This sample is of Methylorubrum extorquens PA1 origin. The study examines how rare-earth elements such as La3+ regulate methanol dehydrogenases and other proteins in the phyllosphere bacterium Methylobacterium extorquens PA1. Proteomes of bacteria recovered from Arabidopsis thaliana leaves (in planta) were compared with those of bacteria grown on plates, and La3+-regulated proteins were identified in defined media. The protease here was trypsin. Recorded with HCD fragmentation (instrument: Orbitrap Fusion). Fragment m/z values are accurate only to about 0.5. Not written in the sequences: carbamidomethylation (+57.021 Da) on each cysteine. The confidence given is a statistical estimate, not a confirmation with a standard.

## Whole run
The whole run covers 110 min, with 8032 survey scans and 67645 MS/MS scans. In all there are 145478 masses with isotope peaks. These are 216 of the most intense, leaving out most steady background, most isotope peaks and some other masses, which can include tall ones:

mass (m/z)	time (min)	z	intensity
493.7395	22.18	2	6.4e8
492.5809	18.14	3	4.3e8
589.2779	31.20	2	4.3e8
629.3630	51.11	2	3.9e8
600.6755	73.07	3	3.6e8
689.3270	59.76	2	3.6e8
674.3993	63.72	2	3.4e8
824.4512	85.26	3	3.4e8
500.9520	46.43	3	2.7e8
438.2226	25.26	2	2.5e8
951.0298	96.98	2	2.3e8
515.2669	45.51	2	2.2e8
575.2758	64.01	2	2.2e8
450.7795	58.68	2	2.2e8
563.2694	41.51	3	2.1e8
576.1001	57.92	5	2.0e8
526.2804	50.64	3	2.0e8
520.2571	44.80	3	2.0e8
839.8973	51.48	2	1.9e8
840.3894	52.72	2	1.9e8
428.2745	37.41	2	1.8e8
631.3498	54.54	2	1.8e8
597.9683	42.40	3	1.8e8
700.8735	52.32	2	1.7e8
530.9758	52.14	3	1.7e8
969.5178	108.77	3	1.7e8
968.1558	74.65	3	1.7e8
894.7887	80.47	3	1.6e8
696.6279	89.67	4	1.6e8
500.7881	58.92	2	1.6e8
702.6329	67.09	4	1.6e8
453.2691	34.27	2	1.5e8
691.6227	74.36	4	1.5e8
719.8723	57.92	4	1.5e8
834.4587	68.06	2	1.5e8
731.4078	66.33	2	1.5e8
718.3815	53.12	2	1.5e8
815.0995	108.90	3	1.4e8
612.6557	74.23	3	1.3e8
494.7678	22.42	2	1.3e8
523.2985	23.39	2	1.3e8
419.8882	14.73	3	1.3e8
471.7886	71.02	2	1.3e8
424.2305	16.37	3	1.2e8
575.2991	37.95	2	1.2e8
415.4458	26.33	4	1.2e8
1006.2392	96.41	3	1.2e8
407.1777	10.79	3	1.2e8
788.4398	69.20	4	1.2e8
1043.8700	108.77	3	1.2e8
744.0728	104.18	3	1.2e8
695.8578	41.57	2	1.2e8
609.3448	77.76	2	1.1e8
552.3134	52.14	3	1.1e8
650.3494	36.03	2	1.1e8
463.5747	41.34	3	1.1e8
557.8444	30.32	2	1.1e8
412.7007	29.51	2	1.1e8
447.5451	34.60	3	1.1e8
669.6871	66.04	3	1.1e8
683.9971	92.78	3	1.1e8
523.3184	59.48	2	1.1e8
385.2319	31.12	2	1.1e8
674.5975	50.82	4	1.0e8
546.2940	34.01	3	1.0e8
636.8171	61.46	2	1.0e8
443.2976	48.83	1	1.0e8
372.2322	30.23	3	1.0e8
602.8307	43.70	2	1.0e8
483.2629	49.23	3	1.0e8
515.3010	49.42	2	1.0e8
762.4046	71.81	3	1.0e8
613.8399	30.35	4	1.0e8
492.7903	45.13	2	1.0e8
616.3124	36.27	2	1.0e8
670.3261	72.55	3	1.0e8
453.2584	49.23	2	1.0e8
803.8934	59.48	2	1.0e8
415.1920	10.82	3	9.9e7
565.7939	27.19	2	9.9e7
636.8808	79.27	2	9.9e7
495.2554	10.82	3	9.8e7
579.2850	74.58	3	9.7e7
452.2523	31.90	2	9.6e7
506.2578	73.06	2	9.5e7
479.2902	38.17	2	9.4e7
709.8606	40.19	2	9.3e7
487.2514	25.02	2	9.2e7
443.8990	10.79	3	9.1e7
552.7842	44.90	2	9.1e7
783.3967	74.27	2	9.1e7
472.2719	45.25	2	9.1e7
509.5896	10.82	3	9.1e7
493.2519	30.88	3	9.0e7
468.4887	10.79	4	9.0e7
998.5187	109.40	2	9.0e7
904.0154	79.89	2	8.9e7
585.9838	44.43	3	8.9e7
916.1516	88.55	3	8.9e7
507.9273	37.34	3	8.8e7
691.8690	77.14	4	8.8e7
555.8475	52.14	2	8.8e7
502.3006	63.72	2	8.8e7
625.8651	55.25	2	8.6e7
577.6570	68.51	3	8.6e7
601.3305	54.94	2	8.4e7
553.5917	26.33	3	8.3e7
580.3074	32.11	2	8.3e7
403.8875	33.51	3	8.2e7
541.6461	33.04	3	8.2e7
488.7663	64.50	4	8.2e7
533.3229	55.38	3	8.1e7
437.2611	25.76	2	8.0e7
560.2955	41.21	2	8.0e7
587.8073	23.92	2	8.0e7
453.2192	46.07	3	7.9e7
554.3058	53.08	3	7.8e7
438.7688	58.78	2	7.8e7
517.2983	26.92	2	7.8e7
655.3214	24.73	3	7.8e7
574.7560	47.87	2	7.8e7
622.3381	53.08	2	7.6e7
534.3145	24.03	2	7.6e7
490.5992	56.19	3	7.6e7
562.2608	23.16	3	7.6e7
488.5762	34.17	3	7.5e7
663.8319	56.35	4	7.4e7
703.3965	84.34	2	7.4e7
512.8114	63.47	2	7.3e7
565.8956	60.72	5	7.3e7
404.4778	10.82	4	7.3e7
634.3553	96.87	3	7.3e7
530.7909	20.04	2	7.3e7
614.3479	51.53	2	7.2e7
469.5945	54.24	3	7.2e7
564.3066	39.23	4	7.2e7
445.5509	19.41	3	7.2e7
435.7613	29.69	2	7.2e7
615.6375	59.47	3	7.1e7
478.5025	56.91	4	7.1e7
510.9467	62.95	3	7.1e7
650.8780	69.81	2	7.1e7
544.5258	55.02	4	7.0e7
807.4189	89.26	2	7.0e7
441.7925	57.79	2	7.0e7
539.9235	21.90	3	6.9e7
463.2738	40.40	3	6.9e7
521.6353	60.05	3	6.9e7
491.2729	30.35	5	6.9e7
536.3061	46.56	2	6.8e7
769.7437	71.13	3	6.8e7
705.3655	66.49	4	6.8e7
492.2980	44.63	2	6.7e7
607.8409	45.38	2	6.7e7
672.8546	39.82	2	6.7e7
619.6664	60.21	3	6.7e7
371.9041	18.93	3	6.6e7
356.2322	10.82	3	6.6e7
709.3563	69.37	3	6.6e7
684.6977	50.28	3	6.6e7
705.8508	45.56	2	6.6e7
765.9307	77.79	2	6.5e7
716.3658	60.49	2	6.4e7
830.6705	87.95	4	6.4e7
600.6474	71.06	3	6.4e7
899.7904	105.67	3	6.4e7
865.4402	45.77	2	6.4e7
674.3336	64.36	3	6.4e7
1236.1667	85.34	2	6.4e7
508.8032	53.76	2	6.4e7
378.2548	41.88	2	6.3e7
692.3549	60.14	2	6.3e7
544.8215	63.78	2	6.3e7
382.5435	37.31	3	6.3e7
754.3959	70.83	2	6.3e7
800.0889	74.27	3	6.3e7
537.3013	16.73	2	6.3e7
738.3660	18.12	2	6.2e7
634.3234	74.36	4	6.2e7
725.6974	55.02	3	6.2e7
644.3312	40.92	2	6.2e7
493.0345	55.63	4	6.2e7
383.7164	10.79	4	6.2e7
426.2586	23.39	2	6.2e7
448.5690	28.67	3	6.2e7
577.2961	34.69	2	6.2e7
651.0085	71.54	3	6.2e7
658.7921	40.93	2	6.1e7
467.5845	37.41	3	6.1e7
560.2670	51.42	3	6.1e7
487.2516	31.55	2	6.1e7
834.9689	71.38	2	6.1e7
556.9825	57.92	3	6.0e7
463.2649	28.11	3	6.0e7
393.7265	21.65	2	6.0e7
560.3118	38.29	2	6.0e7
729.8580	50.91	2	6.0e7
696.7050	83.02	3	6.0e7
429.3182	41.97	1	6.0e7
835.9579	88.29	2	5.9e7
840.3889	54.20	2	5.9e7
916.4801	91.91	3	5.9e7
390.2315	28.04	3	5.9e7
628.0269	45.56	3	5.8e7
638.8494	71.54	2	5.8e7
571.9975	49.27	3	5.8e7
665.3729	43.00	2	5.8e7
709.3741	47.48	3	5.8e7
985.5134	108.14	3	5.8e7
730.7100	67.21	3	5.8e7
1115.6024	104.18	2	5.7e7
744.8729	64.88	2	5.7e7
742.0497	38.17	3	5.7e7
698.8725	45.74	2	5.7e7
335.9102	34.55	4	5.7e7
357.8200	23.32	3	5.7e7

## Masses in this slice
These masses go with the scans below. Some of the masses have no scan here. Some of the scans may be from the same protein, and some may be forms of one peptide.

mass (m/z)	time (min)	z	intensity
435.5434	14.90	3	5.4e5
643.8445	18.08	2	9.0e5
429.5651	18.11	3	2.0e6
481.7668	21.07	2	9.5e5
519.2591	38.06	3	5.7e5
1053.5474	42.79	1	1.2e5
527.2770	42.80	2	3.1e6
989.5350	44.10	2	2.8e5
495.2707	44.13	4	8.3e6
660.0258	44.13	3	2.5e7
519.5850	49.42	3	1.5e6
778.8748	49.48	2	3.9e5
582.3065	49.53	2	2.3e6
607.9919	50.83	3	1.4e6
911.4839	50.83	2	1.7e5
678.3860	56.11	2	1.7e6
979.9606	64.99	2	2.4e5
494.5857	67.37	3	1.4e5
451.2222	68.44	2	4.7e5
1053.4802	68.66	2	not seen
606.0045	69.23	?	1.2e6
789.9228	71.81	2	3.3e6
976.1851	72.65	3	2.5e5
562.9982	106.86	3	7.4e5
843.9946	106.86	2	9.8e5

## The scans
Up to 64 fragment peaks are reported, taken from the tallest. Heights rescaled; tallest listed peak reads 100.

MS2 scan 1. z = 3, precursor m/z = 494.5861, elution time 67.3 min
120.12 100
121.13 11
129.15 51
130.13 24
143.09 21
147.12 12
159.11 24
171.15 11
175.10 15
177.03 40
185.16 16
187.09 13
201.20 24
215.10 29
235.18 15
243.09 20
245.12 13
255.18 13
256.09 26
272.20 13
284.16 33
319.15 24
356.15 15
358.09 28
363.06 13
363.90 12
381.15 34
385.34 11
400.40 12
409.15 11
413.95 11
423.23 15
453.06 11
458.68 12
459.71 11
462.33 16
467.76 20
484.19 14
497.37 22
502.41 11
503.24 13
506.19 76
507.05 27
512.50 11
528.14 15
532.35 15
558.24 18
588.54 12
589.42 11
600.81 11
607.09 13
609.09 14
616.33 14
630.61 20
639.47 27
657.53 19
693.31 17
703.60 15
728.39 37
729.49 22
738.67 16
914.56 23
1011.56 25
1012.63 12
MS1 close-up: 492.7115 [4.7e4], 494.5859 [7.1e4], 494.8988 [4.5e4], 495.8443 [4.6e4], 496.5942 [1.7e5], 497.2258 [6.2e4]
Leading candidate: IEDLPWAEFPHK [99%]
Protein: Fe-S oxidoreductase (BK022_27145, A0A1S1NNU6, Methylorubrum extorquens)
Marked peaks:
120.12 imm F
506.19 y8^2
129.15 y1-H2O
728.39 y6
381.15 y3
284.16 y2
215.10 a2
358.09 b3
1011.56 y8
159.11 imm W
914.56 y7
729.49 y6 isotope
243.09 b2
657.53 y5
528.14 y4
147.12 y1
1012.63 y8 isotope

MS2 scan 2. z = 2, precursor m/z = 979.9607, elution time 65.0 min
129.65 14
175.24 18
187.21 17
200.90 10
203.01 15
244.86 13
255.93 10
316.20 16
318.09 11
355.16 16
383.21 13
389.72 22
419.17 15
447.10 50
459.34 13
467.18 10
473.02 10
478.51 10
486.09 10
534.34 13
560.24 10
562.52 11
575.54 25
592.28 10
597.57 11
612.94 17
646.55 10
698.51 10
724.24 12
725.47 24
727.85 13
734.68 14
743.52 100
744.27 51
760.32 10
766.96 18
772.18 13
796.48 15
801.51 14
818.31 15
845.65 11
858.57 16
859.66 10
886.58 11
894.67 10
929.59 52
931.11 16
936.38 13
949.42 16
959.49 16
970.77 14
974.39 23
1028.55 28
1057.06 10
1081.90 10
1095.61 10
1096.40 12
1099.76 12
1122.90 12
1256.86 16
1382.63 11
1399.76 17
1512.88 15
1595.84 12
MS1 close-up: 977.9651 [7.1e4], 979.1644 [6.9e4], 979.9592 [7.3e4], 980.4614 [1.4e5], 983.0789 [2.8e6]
Leading candidate: MADEIANDAVADPAGELTR [99%]
Protein: DUF465 domain-containing protein (TK0001_3974, A0A2N9ATD1, Methylorubrum extorquens)
Marked peaks:
743.52 y7
929.59 y9
447.10 b4
1028.55 y10
575.54 y5
725.47 y7-H2O
175.24 y1 or a2
1399.76 y14
858.57 y8
203.01 b2
419.17 a4
1512.88 y15
1099.76 y11
318.09 b3
560.24 b5
646.55 y6
859.66 y8 isotope

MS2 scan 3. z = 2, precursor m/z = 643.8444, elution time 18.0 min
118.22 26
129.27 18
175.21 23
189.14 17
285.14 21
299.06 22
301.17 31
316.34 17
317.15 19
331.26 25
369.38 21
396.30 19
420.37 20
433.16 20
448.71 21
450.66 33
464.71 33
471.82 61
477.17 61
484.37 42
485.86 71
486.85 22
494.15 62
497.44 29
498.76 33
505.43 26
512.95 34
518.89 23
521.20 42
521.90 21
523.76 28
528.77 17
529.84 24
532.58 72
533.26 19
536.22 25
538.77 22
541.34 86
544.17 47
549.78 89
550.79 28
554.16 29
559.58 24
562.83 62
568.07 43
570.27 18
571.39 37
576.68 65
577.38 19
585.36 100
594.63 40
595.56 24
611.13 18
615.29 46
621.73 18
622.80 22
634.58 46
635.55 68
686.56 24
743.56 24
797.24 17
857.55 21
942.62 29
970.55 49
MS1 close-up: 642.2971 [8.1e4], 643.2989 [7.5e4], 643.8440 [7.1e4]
Leading candidate: RSGKDAAGNLQAV [99%]
Protein: Cold-shock protein (cspA, A0A1S1P6F4, Methylorubrum extorquens)
Marked peaks:
585.36 b12^2
549.78 b11^2
485.86 b10^2
970.55 b10
544.17 b5 or y5
634.58 p-H2O^2
615.29 b6
301.17 b3
118.22 y1
743.56 y8 or b8
299.06 y3-H2O
857.55 b9
317.15 y3
129.27 a1
189.14 y2

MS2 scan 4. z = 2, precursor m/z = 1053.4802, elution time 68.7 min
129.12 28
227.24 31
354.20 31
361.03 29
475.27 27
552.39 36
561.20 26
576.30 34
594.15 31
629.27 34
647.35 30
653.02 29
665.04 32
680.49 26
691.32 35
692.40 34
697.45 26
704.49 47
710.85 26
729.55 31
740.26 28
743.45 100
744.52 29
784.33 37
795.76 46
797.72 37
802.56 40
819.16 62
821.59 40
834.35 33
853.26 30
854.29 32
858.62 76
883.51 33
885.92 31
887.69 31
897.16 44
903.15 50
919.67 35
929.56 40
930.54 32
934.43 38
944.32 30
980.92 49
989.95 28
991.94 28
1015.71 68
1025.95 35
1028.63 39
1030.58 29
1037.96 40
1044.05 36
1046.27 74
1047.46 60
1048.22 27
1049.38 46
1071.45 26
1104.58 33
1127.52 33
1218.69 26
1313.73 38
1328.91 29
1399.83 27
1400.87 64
Compared with scan 2, this peptide measures about 147.04 Da heavier. Shared peaks include scan 2's y7, y8, y9, y10 and y14. Moved by the same mass: scan 2's b4 to 594.15 (b5 here).
Leading candidate: MM(ox)ADEIANDAVADPAGELTR [55%]; else M(ox)MADEIANDAVADPAGELTR [35%]
Localization is not certain.
Protein: DUF465 domain-containing protein (TK0001_3974, A0A2N9ATD1, Methylorubrum extorquens)
Marked peaks (first sequence):
743.45 y7
858.62 y8
929.56 y9
821.59 y16^2
1028.63 y10
576.30 b5-H2O
665.04 y13^2
594.15 b5
744.52 y7 isotope
1328.91 y13
1399.83 y14

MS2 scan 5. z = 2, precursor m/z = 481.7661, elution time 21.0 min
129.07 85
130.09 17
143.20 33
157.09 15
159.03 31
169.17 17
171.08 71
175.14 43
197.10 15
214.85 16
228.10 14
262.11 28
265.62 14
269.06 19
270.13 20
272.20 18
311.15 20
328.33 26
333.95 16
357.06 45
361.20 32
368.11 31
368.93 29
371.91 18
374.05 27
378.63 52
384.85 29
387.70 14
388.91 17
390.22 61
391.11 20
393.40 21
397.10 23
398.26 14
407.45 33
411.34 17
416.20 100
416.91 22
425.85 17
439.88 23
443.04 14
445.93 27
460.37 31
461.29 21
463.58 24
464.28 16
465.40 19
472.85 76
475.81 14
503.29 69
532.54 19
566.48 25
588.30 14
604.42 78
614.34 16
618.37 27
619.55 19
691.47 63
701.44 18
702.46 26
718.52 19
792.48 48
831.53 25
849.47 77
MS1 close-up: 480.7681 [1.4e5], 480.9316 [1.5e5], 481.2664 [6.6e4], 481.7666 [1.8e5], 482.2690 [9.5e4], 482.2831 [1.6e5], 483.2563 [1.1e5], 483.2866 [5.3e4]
Leading candidate: IGTSTLQSR [99%]
Protein: Molybdenum cofactor biosynthesis protein B (moaB, A0AAX3WHF0, Methylorubrum extorquens)
Marked peaks:
604.42 y5
849.47 y8
472.85 p-H2O^2
171.08 b2
503.29 y4
691.47 y6
390.22 y3
792.48 y7
175.14 y1
143.20 a2
460.37 b5
262.11 y2
391.11 y3 isotope
272.20 b3
701.44 b7
157.09 y1-H2O

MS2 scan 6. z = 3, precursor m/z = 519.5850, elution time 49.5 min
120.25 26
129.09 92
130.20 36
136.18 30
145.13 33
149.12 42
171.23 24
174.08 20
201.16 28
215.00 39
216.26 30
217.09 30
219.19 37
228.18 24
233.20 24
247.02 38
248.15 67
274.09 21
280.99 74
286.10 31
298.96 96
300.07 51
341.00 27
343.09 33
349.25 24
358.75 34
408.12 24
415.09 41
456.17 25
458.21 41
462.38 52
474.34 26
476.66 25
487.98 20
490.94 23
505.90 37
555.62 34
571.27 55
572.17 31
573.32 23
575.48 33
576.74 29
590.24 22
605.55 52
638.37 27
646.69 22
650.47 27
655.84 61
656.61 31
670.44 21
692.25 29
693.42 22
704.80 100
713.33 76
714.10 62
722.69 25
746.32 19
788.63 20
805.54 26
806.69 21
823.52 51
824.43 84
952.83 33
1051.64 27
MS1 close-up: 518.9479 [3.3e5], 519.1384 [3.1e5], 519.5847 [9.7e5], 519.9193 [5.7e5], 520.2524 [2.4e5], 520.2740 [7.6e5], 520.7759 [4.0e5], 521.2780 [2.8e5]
Leading candidate: MDTGTVKWFNETK [99%]
Protein: Cold-shock protein (cspA, A0A1S1P6F4, Methylorubrum extorquens)
Marked peaks:
129.09 y1-H2O
824.43 y6
713.33 y12^2
248.15 y2
655.84 y11^2
605.55 y10^2
247.02 b2
576.74 y9^2
1051.64 y8
638.37 y5
476.66 y7^2

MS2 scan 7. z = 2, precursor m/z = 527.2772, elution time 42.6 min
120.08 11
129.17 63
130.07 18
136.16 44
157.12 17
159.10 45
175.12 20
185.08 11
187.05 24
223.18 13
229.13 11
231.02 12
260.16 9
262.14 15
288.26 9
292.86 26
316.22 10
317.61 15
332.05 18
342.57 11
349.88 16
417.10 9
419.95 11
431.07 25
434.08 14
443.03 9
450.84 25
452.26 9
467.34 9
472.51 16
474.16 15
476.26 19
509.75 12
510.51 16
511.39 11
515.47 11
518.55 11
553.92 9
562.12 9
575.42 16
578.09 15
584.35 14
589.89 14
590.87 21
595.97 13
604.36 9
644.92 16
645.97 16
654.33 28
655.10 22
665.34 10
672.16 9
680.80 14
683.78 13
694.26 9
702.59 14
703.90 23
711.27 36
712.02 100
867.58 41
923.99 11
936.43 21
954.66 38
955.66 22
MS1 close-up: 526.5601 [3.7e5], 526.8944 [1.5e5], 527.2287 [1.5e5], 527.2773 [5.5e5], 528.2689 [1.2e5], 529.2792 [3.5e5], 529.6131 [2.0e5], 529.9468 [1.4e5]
Leading candidate: VSYEVLTDK [99%]
Protein: Cold-shock protein (cspA, A0A1S1P6F4, Methylorubrum extorquens)
Marked peaks:
129.17 y1-H2O
159.10 a2
136.16 imm Y
867.58 y7
954.66 y8
187.05 b2
955.66 y8 isotope
476.26 y4
332.05 b3-H2O
575.42 y5
262.14 y2
578.09 b5
518.55 p-H2O^2
288.26 y5^2

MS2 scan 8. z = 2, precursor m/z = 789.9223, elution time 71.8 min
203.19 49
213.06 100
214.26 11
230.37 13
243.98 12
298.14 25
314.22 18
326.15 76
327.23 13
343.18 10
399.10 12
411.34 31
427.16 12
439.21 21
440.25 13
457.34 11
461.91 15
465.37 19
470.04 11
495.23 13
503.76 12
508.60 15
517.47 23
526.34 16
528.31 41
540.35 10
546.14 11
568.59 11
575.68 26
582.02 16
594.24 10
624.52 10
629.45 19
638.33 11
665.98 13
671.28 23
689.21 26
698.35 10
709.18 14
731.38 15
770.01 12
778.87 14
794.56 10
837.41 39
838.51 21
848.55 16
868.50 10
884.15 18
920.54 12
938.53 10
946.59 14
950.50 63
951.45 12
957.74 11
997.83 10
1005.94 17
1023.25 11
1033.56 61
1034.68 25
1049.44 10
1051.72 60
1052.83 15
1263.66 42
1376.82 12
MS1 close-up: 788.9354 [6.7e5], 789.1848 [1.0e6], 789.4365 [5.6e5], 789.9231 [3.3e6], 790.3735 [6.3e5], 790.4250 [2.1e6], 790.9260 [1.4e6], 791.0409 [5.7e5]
Leading candidate: ITHLEDQITPDIIA [99%]
Protein: DUF465 domain-containing protein (TK0001_3974, A0A2N9ATD1, Methylorubrum extorquens)
Marked peaks:
950.50 b8
1033.56 b9-H2O
1051.72 b9
203.19 y2
1263.66 b11
528.31 y5
837.41 b7
1034.68 b9-H2O isotope
838.51 b7 isotope
465.37 b4
629.45 y6
526.34 b9^2
1052.83 b9 isotope
1376.82 b12
951.45 b8 isotope
594.24 b5

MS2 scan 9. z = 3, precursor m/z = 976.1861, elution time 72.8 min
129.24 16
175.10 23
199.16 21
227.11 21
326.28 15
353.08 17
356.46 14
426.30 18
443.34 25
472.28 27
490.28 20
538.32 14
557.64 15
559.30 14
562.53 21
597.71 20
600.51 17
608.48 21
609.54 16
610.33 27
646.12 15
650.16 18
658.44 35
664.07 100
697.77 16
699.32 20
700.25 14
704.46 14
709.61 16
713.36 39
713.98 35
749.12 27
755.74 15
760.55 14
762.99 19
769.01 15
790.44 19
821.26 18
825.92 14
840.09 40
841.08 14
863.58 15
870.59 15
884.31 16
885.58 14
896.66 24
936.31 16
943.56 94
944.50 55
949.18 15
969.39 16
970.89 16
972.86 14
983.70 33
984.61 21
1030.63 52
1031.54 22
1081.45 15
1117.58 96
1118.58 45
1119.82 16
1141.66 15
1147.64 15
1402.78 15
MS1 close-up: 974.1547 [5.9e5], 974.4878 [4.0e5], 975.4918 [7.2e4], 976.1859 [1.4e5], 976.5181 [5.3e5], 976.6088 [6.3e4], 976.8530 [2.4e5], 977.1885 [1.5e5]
Leading candidate: LLVKEGDEVSAGQVVATISSPETEAQLR [90%]
Protein: Efflux transporter periplasmic adaptor subunit (BK022_05505, A0A1S1P8C5, Methylorubrum extorquens)
Marked peaks:
664.07 b13^2
1117.58 y10
943.56 y8
944.50 y8 isotope
1030.63 y9
1118.58 y10 isotope
840.09 b17-H2O^2
713.36 b14^2
983.70 b9
472.28 y8^2
896.66 b18-H2O^2
175.10 y1
1031.54 y9 isotope
199.16 a2
227.11 b2
984.61 b9 isotope
762.99 b15^2
1402.78 y13
949.18 b19^2
1141.66 b11
326.28 b3
704.46 b14-H2O^2
972.86 y19^2
559.30 y10^2

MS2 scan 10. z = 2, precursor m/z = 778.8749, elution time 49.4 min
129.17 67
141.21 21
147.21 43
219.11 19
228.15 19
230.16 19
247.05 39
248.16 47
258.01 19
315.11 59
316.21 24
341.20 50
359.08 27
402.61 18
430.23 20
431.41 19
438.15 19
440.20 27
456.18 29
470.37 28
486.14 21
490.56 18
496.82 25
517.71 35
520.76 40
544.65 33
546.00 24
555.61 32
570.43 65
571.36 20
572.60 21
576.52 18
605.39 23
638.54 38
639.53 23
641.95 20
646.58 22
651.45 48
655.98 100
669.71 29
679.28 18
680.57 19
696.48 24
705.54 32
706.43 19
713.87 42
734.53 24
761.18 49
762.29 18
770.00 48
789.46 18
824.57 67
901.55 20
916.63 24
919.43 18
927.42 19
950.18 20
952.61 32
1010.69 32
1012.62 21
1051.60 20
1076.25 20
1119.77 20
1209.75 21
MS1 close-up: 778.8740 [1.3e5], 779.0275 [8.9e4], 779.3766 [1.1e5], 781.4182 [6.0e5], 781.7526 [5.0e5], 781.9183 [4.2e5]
The same neutral mass as scan 6, at another charge and at about the same time. Shared peaks include that scan's b2, y2, y5, y6, y8 and y11^2.
Leading candidate: MDTGTVKWFNETK [99%]
Protein: Cold-shock protein (cspA, A0A1S1P6F4, Methylorubrum extorquens)
Marked peaks:
655.98 y11^2
129.17 y1-H2O
824.57 y6
770.00 p-H2O^2
248.16 y2
147.21 y1
247.05 b2
638.54 y5
952.61 y7
605.39 b6
1209.75 y10
1051.60 y8
901.55 b8-H2O
219.11 a2
230.16 y2-H2O or b2-NH3
919.43 b8

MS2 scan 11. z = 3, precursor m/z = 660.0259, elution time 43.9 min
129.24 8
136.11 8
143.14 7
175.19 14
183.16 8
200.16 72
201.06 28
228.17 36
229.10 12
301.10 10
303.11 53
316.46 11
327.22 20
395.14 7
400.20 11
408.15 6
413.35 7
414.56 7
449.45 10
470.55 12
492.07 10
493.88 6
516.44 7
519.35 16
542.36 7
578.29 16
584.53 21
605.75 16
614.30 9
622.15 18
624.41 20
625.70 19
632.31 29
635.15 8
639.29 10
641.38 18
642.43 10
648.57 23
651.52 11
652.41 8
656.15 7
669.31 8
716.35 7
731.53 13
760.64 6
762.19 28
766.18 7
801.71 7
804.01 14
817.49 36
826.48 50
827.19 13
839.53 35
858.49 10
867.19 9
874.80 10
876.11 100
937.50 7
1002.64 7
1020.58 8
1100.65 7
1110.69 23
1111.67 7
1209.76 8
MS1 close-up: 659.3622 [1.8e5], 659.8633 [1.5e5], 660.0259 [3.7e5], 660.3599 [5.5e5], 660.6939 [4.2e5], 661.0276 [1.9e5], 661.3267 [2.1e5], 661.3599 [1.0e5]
Leading candidate: NLVEGQKVSYEVLTDKR [99%]
Protein: Cold-shock protein (cspA, A0A1S1P6F4, Methylorubrum extorquens)
Marked peaks:
876.11 y15^2
200.16 a2
303.11 y2
826.48 y14^2
228.17 b2
817.49 y14-H2O^2
632.31 y5
762.19 y13^2
1110.69 y9
584.53 y15^3
624.41 b11^2 or b6-NH3
327.22 b3
622.15 y16^3
641.38 b6
605.75 y10^2
519.35 y4
175.19 y1
731.53 y6
400.20 y3-H2O
867.19 y15-H2O^2
136.11 imm Y
669.31 y11^2
1209.76 y10
937.50 b9-H2O
1111.67 y9 isotope
1100.65 b10-H2O

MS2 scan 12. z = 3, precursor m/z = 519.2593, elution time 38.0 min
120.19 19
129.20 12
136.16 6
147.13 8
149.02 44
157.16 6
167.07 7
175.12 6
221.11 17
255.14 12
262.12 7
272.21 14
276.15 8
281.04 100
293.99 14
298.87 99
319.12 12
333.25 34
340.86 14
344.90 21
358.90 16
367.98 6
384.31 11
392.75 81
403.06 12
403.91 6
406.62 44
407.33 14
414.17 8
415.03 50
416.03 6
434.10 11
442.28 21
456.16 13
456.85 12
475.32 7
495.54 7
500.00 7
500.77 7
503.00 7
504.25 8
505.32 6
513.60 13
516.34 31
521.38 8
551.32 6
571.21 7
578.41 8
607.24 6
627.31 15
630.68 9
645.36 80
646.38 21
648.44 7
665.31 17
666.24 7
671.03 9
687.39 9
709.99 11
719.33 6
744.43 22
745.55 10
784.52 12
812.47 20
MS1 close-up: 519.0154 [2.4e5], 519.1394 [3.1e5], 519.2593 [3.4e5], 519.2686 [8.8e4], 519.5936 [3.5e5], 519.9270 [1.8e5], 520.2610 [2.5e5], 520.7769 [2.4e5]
Leading candidate: HRPCNFVEIMPR [99%]
Protein: Molybdenum cofactor biosynthesis protein B (moaB, A0AAX3WHF0, Methylorubrum extorquens)
Marked peaks:
645.36 y5
406.62 b6^2
333.25 b5^2
516.34 y4
744.43 y6
646.38 y5 isotope
812.47 b6
120.19 imm F
665.31 b5
627.31 y5-H2O
272.21 y2
456.16 b7^2
513.60 p-H2O^3
255.14 y2-NH3
709.99 y11^2
745.55 y6 isotope
276.15 b2-H2O or b4^2
666.24 b5 isotope
157.16 y1-H2O
175.12 y1
551.32 b4

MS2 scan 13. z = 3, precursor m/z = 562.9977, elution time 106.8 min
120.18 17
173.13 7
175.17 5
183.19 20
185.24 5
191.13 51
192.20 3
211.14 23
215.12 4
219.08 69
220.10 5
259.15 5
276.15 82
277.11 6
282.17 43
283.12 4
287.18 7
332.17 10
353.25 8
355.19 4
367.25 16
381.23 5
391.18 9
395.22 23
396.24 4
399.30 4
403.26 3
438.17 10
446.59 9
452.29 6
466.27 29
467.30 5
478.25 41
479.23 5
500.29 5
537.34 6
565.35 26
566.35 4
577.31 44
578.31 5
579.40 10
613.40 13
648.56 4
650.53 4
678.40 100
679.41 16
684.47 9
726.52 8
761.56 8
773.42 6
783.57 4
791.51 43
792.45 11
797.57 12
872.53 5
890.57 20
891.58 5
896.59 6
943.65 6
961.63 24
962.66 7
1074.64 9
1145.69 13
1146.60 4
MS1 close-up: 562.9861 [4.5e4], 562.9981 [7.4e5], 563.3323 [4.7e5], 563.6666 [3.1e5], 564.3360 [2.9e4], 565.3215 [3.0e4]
Leading candidate: AFIPLAIAVLTVSDTR [99%]
Protein: Molybdenum cofactor biosynthesis protein B (moaB, A0AAX3WHF0, Methylorubrum extorquens)
Marked peaks:
678.40 y6
276.15 y2
219.08 b2
191.13 a2
577.31 y5
791.51 y7
478.25 y4
961.63 y9
890.57 y8
120.18 imm F
679.41 y6 isotope
613.40 b6
1145.69 y11
797.57 b8
792.45 y7 isotope
332.17 b3
1074.64 y10
391.18 y3
726.52 b7
962.66 y9 isotope
773.42 y7-H2O
896.59 b9
578.31 y5 isotope
479.23 y4 isotope
259.15 y2-NH3
872.53 y8-H2O
891.58 y8 isotope
175.17 y1
399.30 b8^2
1146.60 y11 isotope

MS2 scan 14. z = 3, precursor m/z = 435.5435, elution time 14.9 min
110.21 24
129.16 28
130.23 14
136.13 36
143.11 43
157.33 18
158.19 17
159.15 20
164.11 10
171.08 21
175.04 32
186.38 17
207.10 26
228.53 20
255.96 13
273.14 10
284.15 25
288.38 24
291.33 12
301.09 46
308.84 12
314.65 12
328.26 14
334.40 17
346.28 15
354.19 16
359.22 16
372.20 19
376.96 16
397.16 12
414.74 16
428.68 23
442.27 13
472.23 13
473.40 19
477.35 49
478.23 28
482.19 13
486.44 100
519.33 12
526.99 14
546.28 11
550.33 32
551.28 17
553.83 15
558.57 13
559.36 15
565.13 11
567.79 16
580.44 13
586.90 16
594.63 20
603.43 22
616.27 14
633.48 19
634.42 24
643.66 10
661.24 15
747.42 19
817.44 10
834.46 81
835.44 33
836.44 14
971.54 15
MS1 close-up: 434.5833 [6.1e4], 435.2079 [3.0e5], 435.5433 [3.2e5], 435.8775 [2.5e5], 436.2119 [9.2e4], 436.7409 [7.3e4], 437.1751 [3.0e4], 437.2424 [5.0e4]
Leading candidate: VAYHSNCNALR [99%]
Protein: Fe-S oxidoreductase (BK022_27145, A0A1S1NNU6, Methylorubrum extorquens)
Marked peaks:
486.44 y8^2
834.46 y7
477.35 y8-H2O^2
143.11 a2
136.13 imm Y
835.44 y7 isotope
175.04 y1
110.21 imm H
288.38 y2
603.43 y10^2
171.08 b2
473.40 y4
633.48 y5
747.42 y6
334.40 b3
359.22 y3
567.79 y9^2
971.54 y8

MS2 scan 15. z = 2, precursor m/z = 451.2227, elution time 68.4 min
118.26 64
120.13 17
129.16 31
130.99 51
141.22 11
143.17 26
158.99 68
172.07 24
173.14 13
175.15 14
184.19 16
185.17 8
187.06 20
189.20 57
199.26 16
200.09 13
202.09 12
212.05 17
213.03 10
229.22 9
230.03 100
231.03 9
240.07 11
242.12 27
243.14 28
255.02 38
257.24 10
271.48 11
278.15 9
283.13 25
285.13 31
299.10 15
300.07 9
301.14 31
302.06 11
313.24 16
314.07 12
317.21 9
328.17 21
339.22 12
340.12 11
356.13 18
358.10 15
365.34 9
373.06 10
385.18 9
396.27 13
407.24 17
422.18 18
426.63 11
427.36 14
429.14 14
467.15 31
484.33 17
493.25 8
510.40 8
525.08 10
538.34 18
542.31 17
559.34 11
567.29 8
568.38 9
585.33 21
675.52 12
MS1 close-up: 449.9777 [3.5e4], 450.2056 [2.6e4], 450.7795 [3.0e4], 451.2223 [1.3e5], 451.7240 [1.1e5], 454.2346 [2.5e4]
Against scan 3, this peptide measures about 385.24 Da lighter. The peaks in common include scan 3's y1, y2 and y3. Moved by the same mass: that scan's b6 to 230.03 (b2 here), b10 to 585.33 (b6 here).
Leading candidate: (carb)-DAAGNLQAV [85%]
Protein: Cold-shock protein (cspA, A0A1S1P6F4, Methylorubrum extorquens)
Marked peaks:
230.03 b2
158.99 b1
118.26 y1
189.20 y2
130.99 a1
301.14 b3
283.13 b3-H2O
585.33 b6
212.05 b2-H2O
358.10 b4
202.09 a2
317.21 y3
567.29 b6-H2O

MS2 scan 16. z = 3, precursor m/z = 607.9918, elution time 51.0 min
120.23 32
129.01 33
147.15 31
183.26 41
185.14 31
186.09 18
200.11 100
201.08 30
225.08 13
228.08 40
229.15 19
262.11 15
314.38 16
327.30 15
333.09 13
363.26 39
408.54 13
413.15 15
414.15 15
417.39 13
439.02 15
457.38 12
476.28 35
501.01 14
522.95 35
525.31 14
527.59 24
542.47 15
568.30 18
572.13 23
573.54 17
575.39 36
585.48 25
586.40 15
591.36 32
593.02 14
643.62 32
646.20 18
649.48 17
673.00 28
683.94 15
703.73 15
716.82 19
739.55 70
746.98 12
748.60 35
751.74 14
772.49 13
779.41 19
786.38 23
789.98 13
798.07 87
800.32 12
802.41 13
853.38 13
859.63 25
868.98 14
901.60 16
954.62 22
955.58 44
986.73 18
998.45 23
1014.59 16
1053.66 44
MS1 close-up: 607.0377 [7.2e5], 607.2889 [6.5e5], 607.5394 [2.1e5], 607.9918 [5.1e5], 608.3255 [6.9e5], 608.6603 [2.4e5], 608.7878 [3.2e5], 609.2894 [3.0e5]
Relative to scan 11, this peptide measures about 156.10 Da lighter. The peaks in common include scan 11's b2 and b3. Moved by the same mass: scan 11's y2 to 147.15 (y1 here), y4 to 363.26 (y3 here), y5 to 476.28 (y4 here), y6 to 575.39 (y5 here), y9 to 954.62 (y8 here).
Leading candidate: NLVEGQKVSYEVLTDK [99%]
Protein: Cold-shock protein (cspA, A0A1S1P6F4, Methylorubrum extorquens)
Marked peaks:
200.11 a2
798.07 y14^2
955.58 b9
1053.66 y9
228.08 b2
363.26 y3
575.39 y5
476.28 y4
748.60 y13^2
591.36 y10^2
147.15 y1
527.59 y9^2
954.62 y8
683.94 y12^2
327.30 b3
262.11 y2

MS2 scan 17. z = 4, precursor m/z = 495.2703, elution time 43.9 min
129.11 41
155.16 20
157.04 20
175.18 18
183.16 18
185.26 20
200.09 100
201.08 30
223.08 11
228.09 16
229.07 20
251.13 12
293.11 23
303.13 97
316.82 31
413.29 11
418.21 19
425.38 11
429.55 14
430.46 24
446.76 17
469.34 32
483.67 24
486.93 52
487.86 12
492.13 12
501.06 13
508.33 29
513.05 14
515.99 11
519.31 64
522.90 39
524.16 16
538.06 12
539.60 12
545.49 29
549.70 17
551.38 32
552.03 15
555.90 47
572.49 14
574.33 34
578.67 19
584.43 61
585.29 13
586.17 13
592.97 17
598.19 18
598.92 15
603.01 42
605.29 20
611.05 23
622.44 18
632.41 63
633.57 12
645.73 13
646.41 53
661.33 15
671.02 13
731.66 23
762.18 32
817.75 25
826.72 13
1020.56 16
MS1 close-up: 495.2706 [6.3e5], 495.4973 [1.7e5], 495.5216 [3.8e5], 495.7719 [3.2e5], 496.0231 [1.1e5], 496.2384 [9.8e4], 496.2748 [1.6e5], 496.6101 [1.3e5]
Same neutral mass as scan 11, at another charge and at about the same time. Recurring here: scan 11's y2, y4, y5, y6, y10^2, y13^2, y14^2 and y15^3.
Leading candidate: NLVEGQKVSYEVLTDKR [99%]
Protein: Cold-shock protein (cspA, A0A1S1P6F4, Methylorubrum extorquens)
Marked peaks:
200.09 a2
303.13 y2
519.31 y4
632.41 y5
584.43 y15^3
555.90 y9^2
762.18 y13^2
469.34 b9-H2O^2
316.82 y5^2
731.66 y6
157.04 y1-H2O
605.29 y10^2
418.21 y3
175.18 y1
446.76 y11^3
228.09 b2
826.72 y14^2
633.57 y5 isotope

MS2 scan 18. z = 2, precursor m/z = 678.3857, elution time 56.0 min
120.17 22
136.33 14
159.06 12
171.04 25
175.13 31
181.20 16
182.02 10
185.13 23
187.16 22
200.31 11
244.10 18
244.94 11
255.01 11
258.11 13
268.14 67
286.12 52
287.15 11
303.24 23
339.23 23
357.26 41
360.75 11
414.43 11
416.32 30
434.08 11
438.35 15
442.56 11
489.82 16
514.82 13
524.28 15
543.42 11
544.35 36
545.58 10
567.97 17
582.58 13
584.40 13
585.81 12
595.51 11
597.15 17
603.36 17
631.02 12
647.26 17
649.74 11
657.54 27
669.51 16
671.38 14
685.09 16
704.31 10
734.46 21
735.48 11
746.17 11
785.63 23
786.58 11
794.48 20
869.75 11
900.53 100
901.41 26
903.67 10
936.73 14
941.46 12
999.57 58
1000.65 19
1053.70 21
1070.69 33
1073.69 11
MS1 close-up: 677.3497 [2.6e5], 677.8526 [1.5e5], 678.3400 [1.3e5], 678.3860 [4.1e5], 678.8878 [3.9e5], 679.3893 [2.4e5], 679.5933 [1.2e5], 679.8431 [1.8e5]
Leading candidate: VSVAVDQLQLQR [99%]
Protein: DUF465 domain-containing protein (TK0001_3974, A0A2N9ATD1, Methylorubrum extorquens)
Marked peaks:
900.53 y7
268.14 b3-H2O
999.57 y8
286.12 b3
357.26 b4
544.35 y4
1070.69 y9
175.13 y1
416.32 y3
657.54 y5
901.41 y7 isotope
339.23 b4-H2O
785.63 y6
303.24 y2
187.16 b2
1053.70 b10
794.48 b8-H2O
1000.65 y8 isotope
669.51 p-H2O^2
438.35 b5-H2O
671.38 a7
786.58 y6 isotope

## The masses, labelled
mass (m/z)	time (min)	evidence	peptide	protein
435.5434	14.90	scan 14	VAYHSNCNALR	Fe-S oxidoreductase (A0A1S1NNU6)
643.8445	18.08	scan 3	RSGKDAAGNLQAV	cspA
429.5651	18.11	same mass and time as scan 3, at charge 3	RSGKDAAGNLQAV	cspA
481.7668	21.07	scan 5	IGTSTLQSR	moaB
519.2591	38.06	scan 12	HRPCNFVEIMPR	moaB
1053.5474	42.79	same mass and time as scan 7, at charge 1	VSYEVLTDK	cspA
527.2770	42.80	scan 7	VSYEVLTDK	cspA
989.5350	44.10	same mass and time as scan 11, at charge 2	NLVEGQKVSYEVLTDKR	cspA
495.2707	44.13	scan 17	NLVEGQKVSYEVLTDKR	cspA
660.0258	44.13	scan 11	NLVEGQKVSYEVLTDKR	cspA
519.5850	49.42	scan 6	MDTGTVKWFNETK	cspA
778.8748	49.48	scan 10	MDTGTVKWFNETK	cspA
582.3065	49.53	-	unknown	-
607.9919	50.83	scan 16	NLVEGQKVSYEVLTDK	cspA
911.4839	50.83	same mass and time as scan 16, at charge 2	NLVEGQKVSYEVLTDK	cspA
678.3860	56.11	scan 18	VSVAVDQLQLQR	DUF465 domain-containing protein (A0A2N9ATD1)
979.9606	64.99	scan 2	MADEIANDAVADPAGELTR	DUF465 domain-containing protein (A0A2N9ATD1)
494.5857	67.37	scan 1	IEDLPWAEFPHK	Fe-S oxidoreductase (A0A1S1NNU6)
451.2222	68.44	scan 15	(carb)-DAAGNLQAV	cspA
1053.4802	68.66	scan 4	MM(ox)ADEIANDAVADPAGELTR (site uncertain)	DUF465 domain-containing protein (A0A2N9ATD1)
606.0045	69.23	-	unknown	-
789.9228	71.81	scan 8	ITHLEDQITPDIIA	DUF465 domain-containing protein (A0A2N9ATD1)
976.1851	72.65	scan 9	LLVKEGDEVSAGQVVATISSPETEAQLR	Efflux transporter periplasmic adaptor subunit (A0A1S1P8C5)
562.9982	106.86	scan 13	AFIPLAIAVLTVSDTR	moaB
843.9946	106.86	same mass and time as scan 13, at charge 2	AFIPLAIAVLTVSDTR	moaB

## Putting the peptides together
- Scans 1 and 14: 2 peptides of Fe-S oxidoreductase (BK022_27145, A0A1S1NNU6, Methylorubrum extorquens). These scans cover residues 116-138 of its 247 residues.
- Scans 2, 4, 8 and 18: 4 peptides of DUF465 domain-containing protein (TK0001_3974, A0A2N9ATD1, Methylorubrum extorquens). These scans cover residues 5-24, 41-52 and 64-77 of its 77 residues.
- Scans 3, 6, 7, 10, 11, 15, 16 and 17: 6 peptides of Cold-shock protein (cspA, A0A1S1P6F4, Methylorubrum extorquens). These scans cover residues 1-13 and 41-69 of its 69 residues.
- Scans 5, 12 and 13: 3 peptides of Molybdenum cofactor biosynthesis protein B (moaB, A0AAX3WHF0, Methylorubrum extorquens). These scans cover residues 9-24, 116-124 and 161-172 of its 185 residues.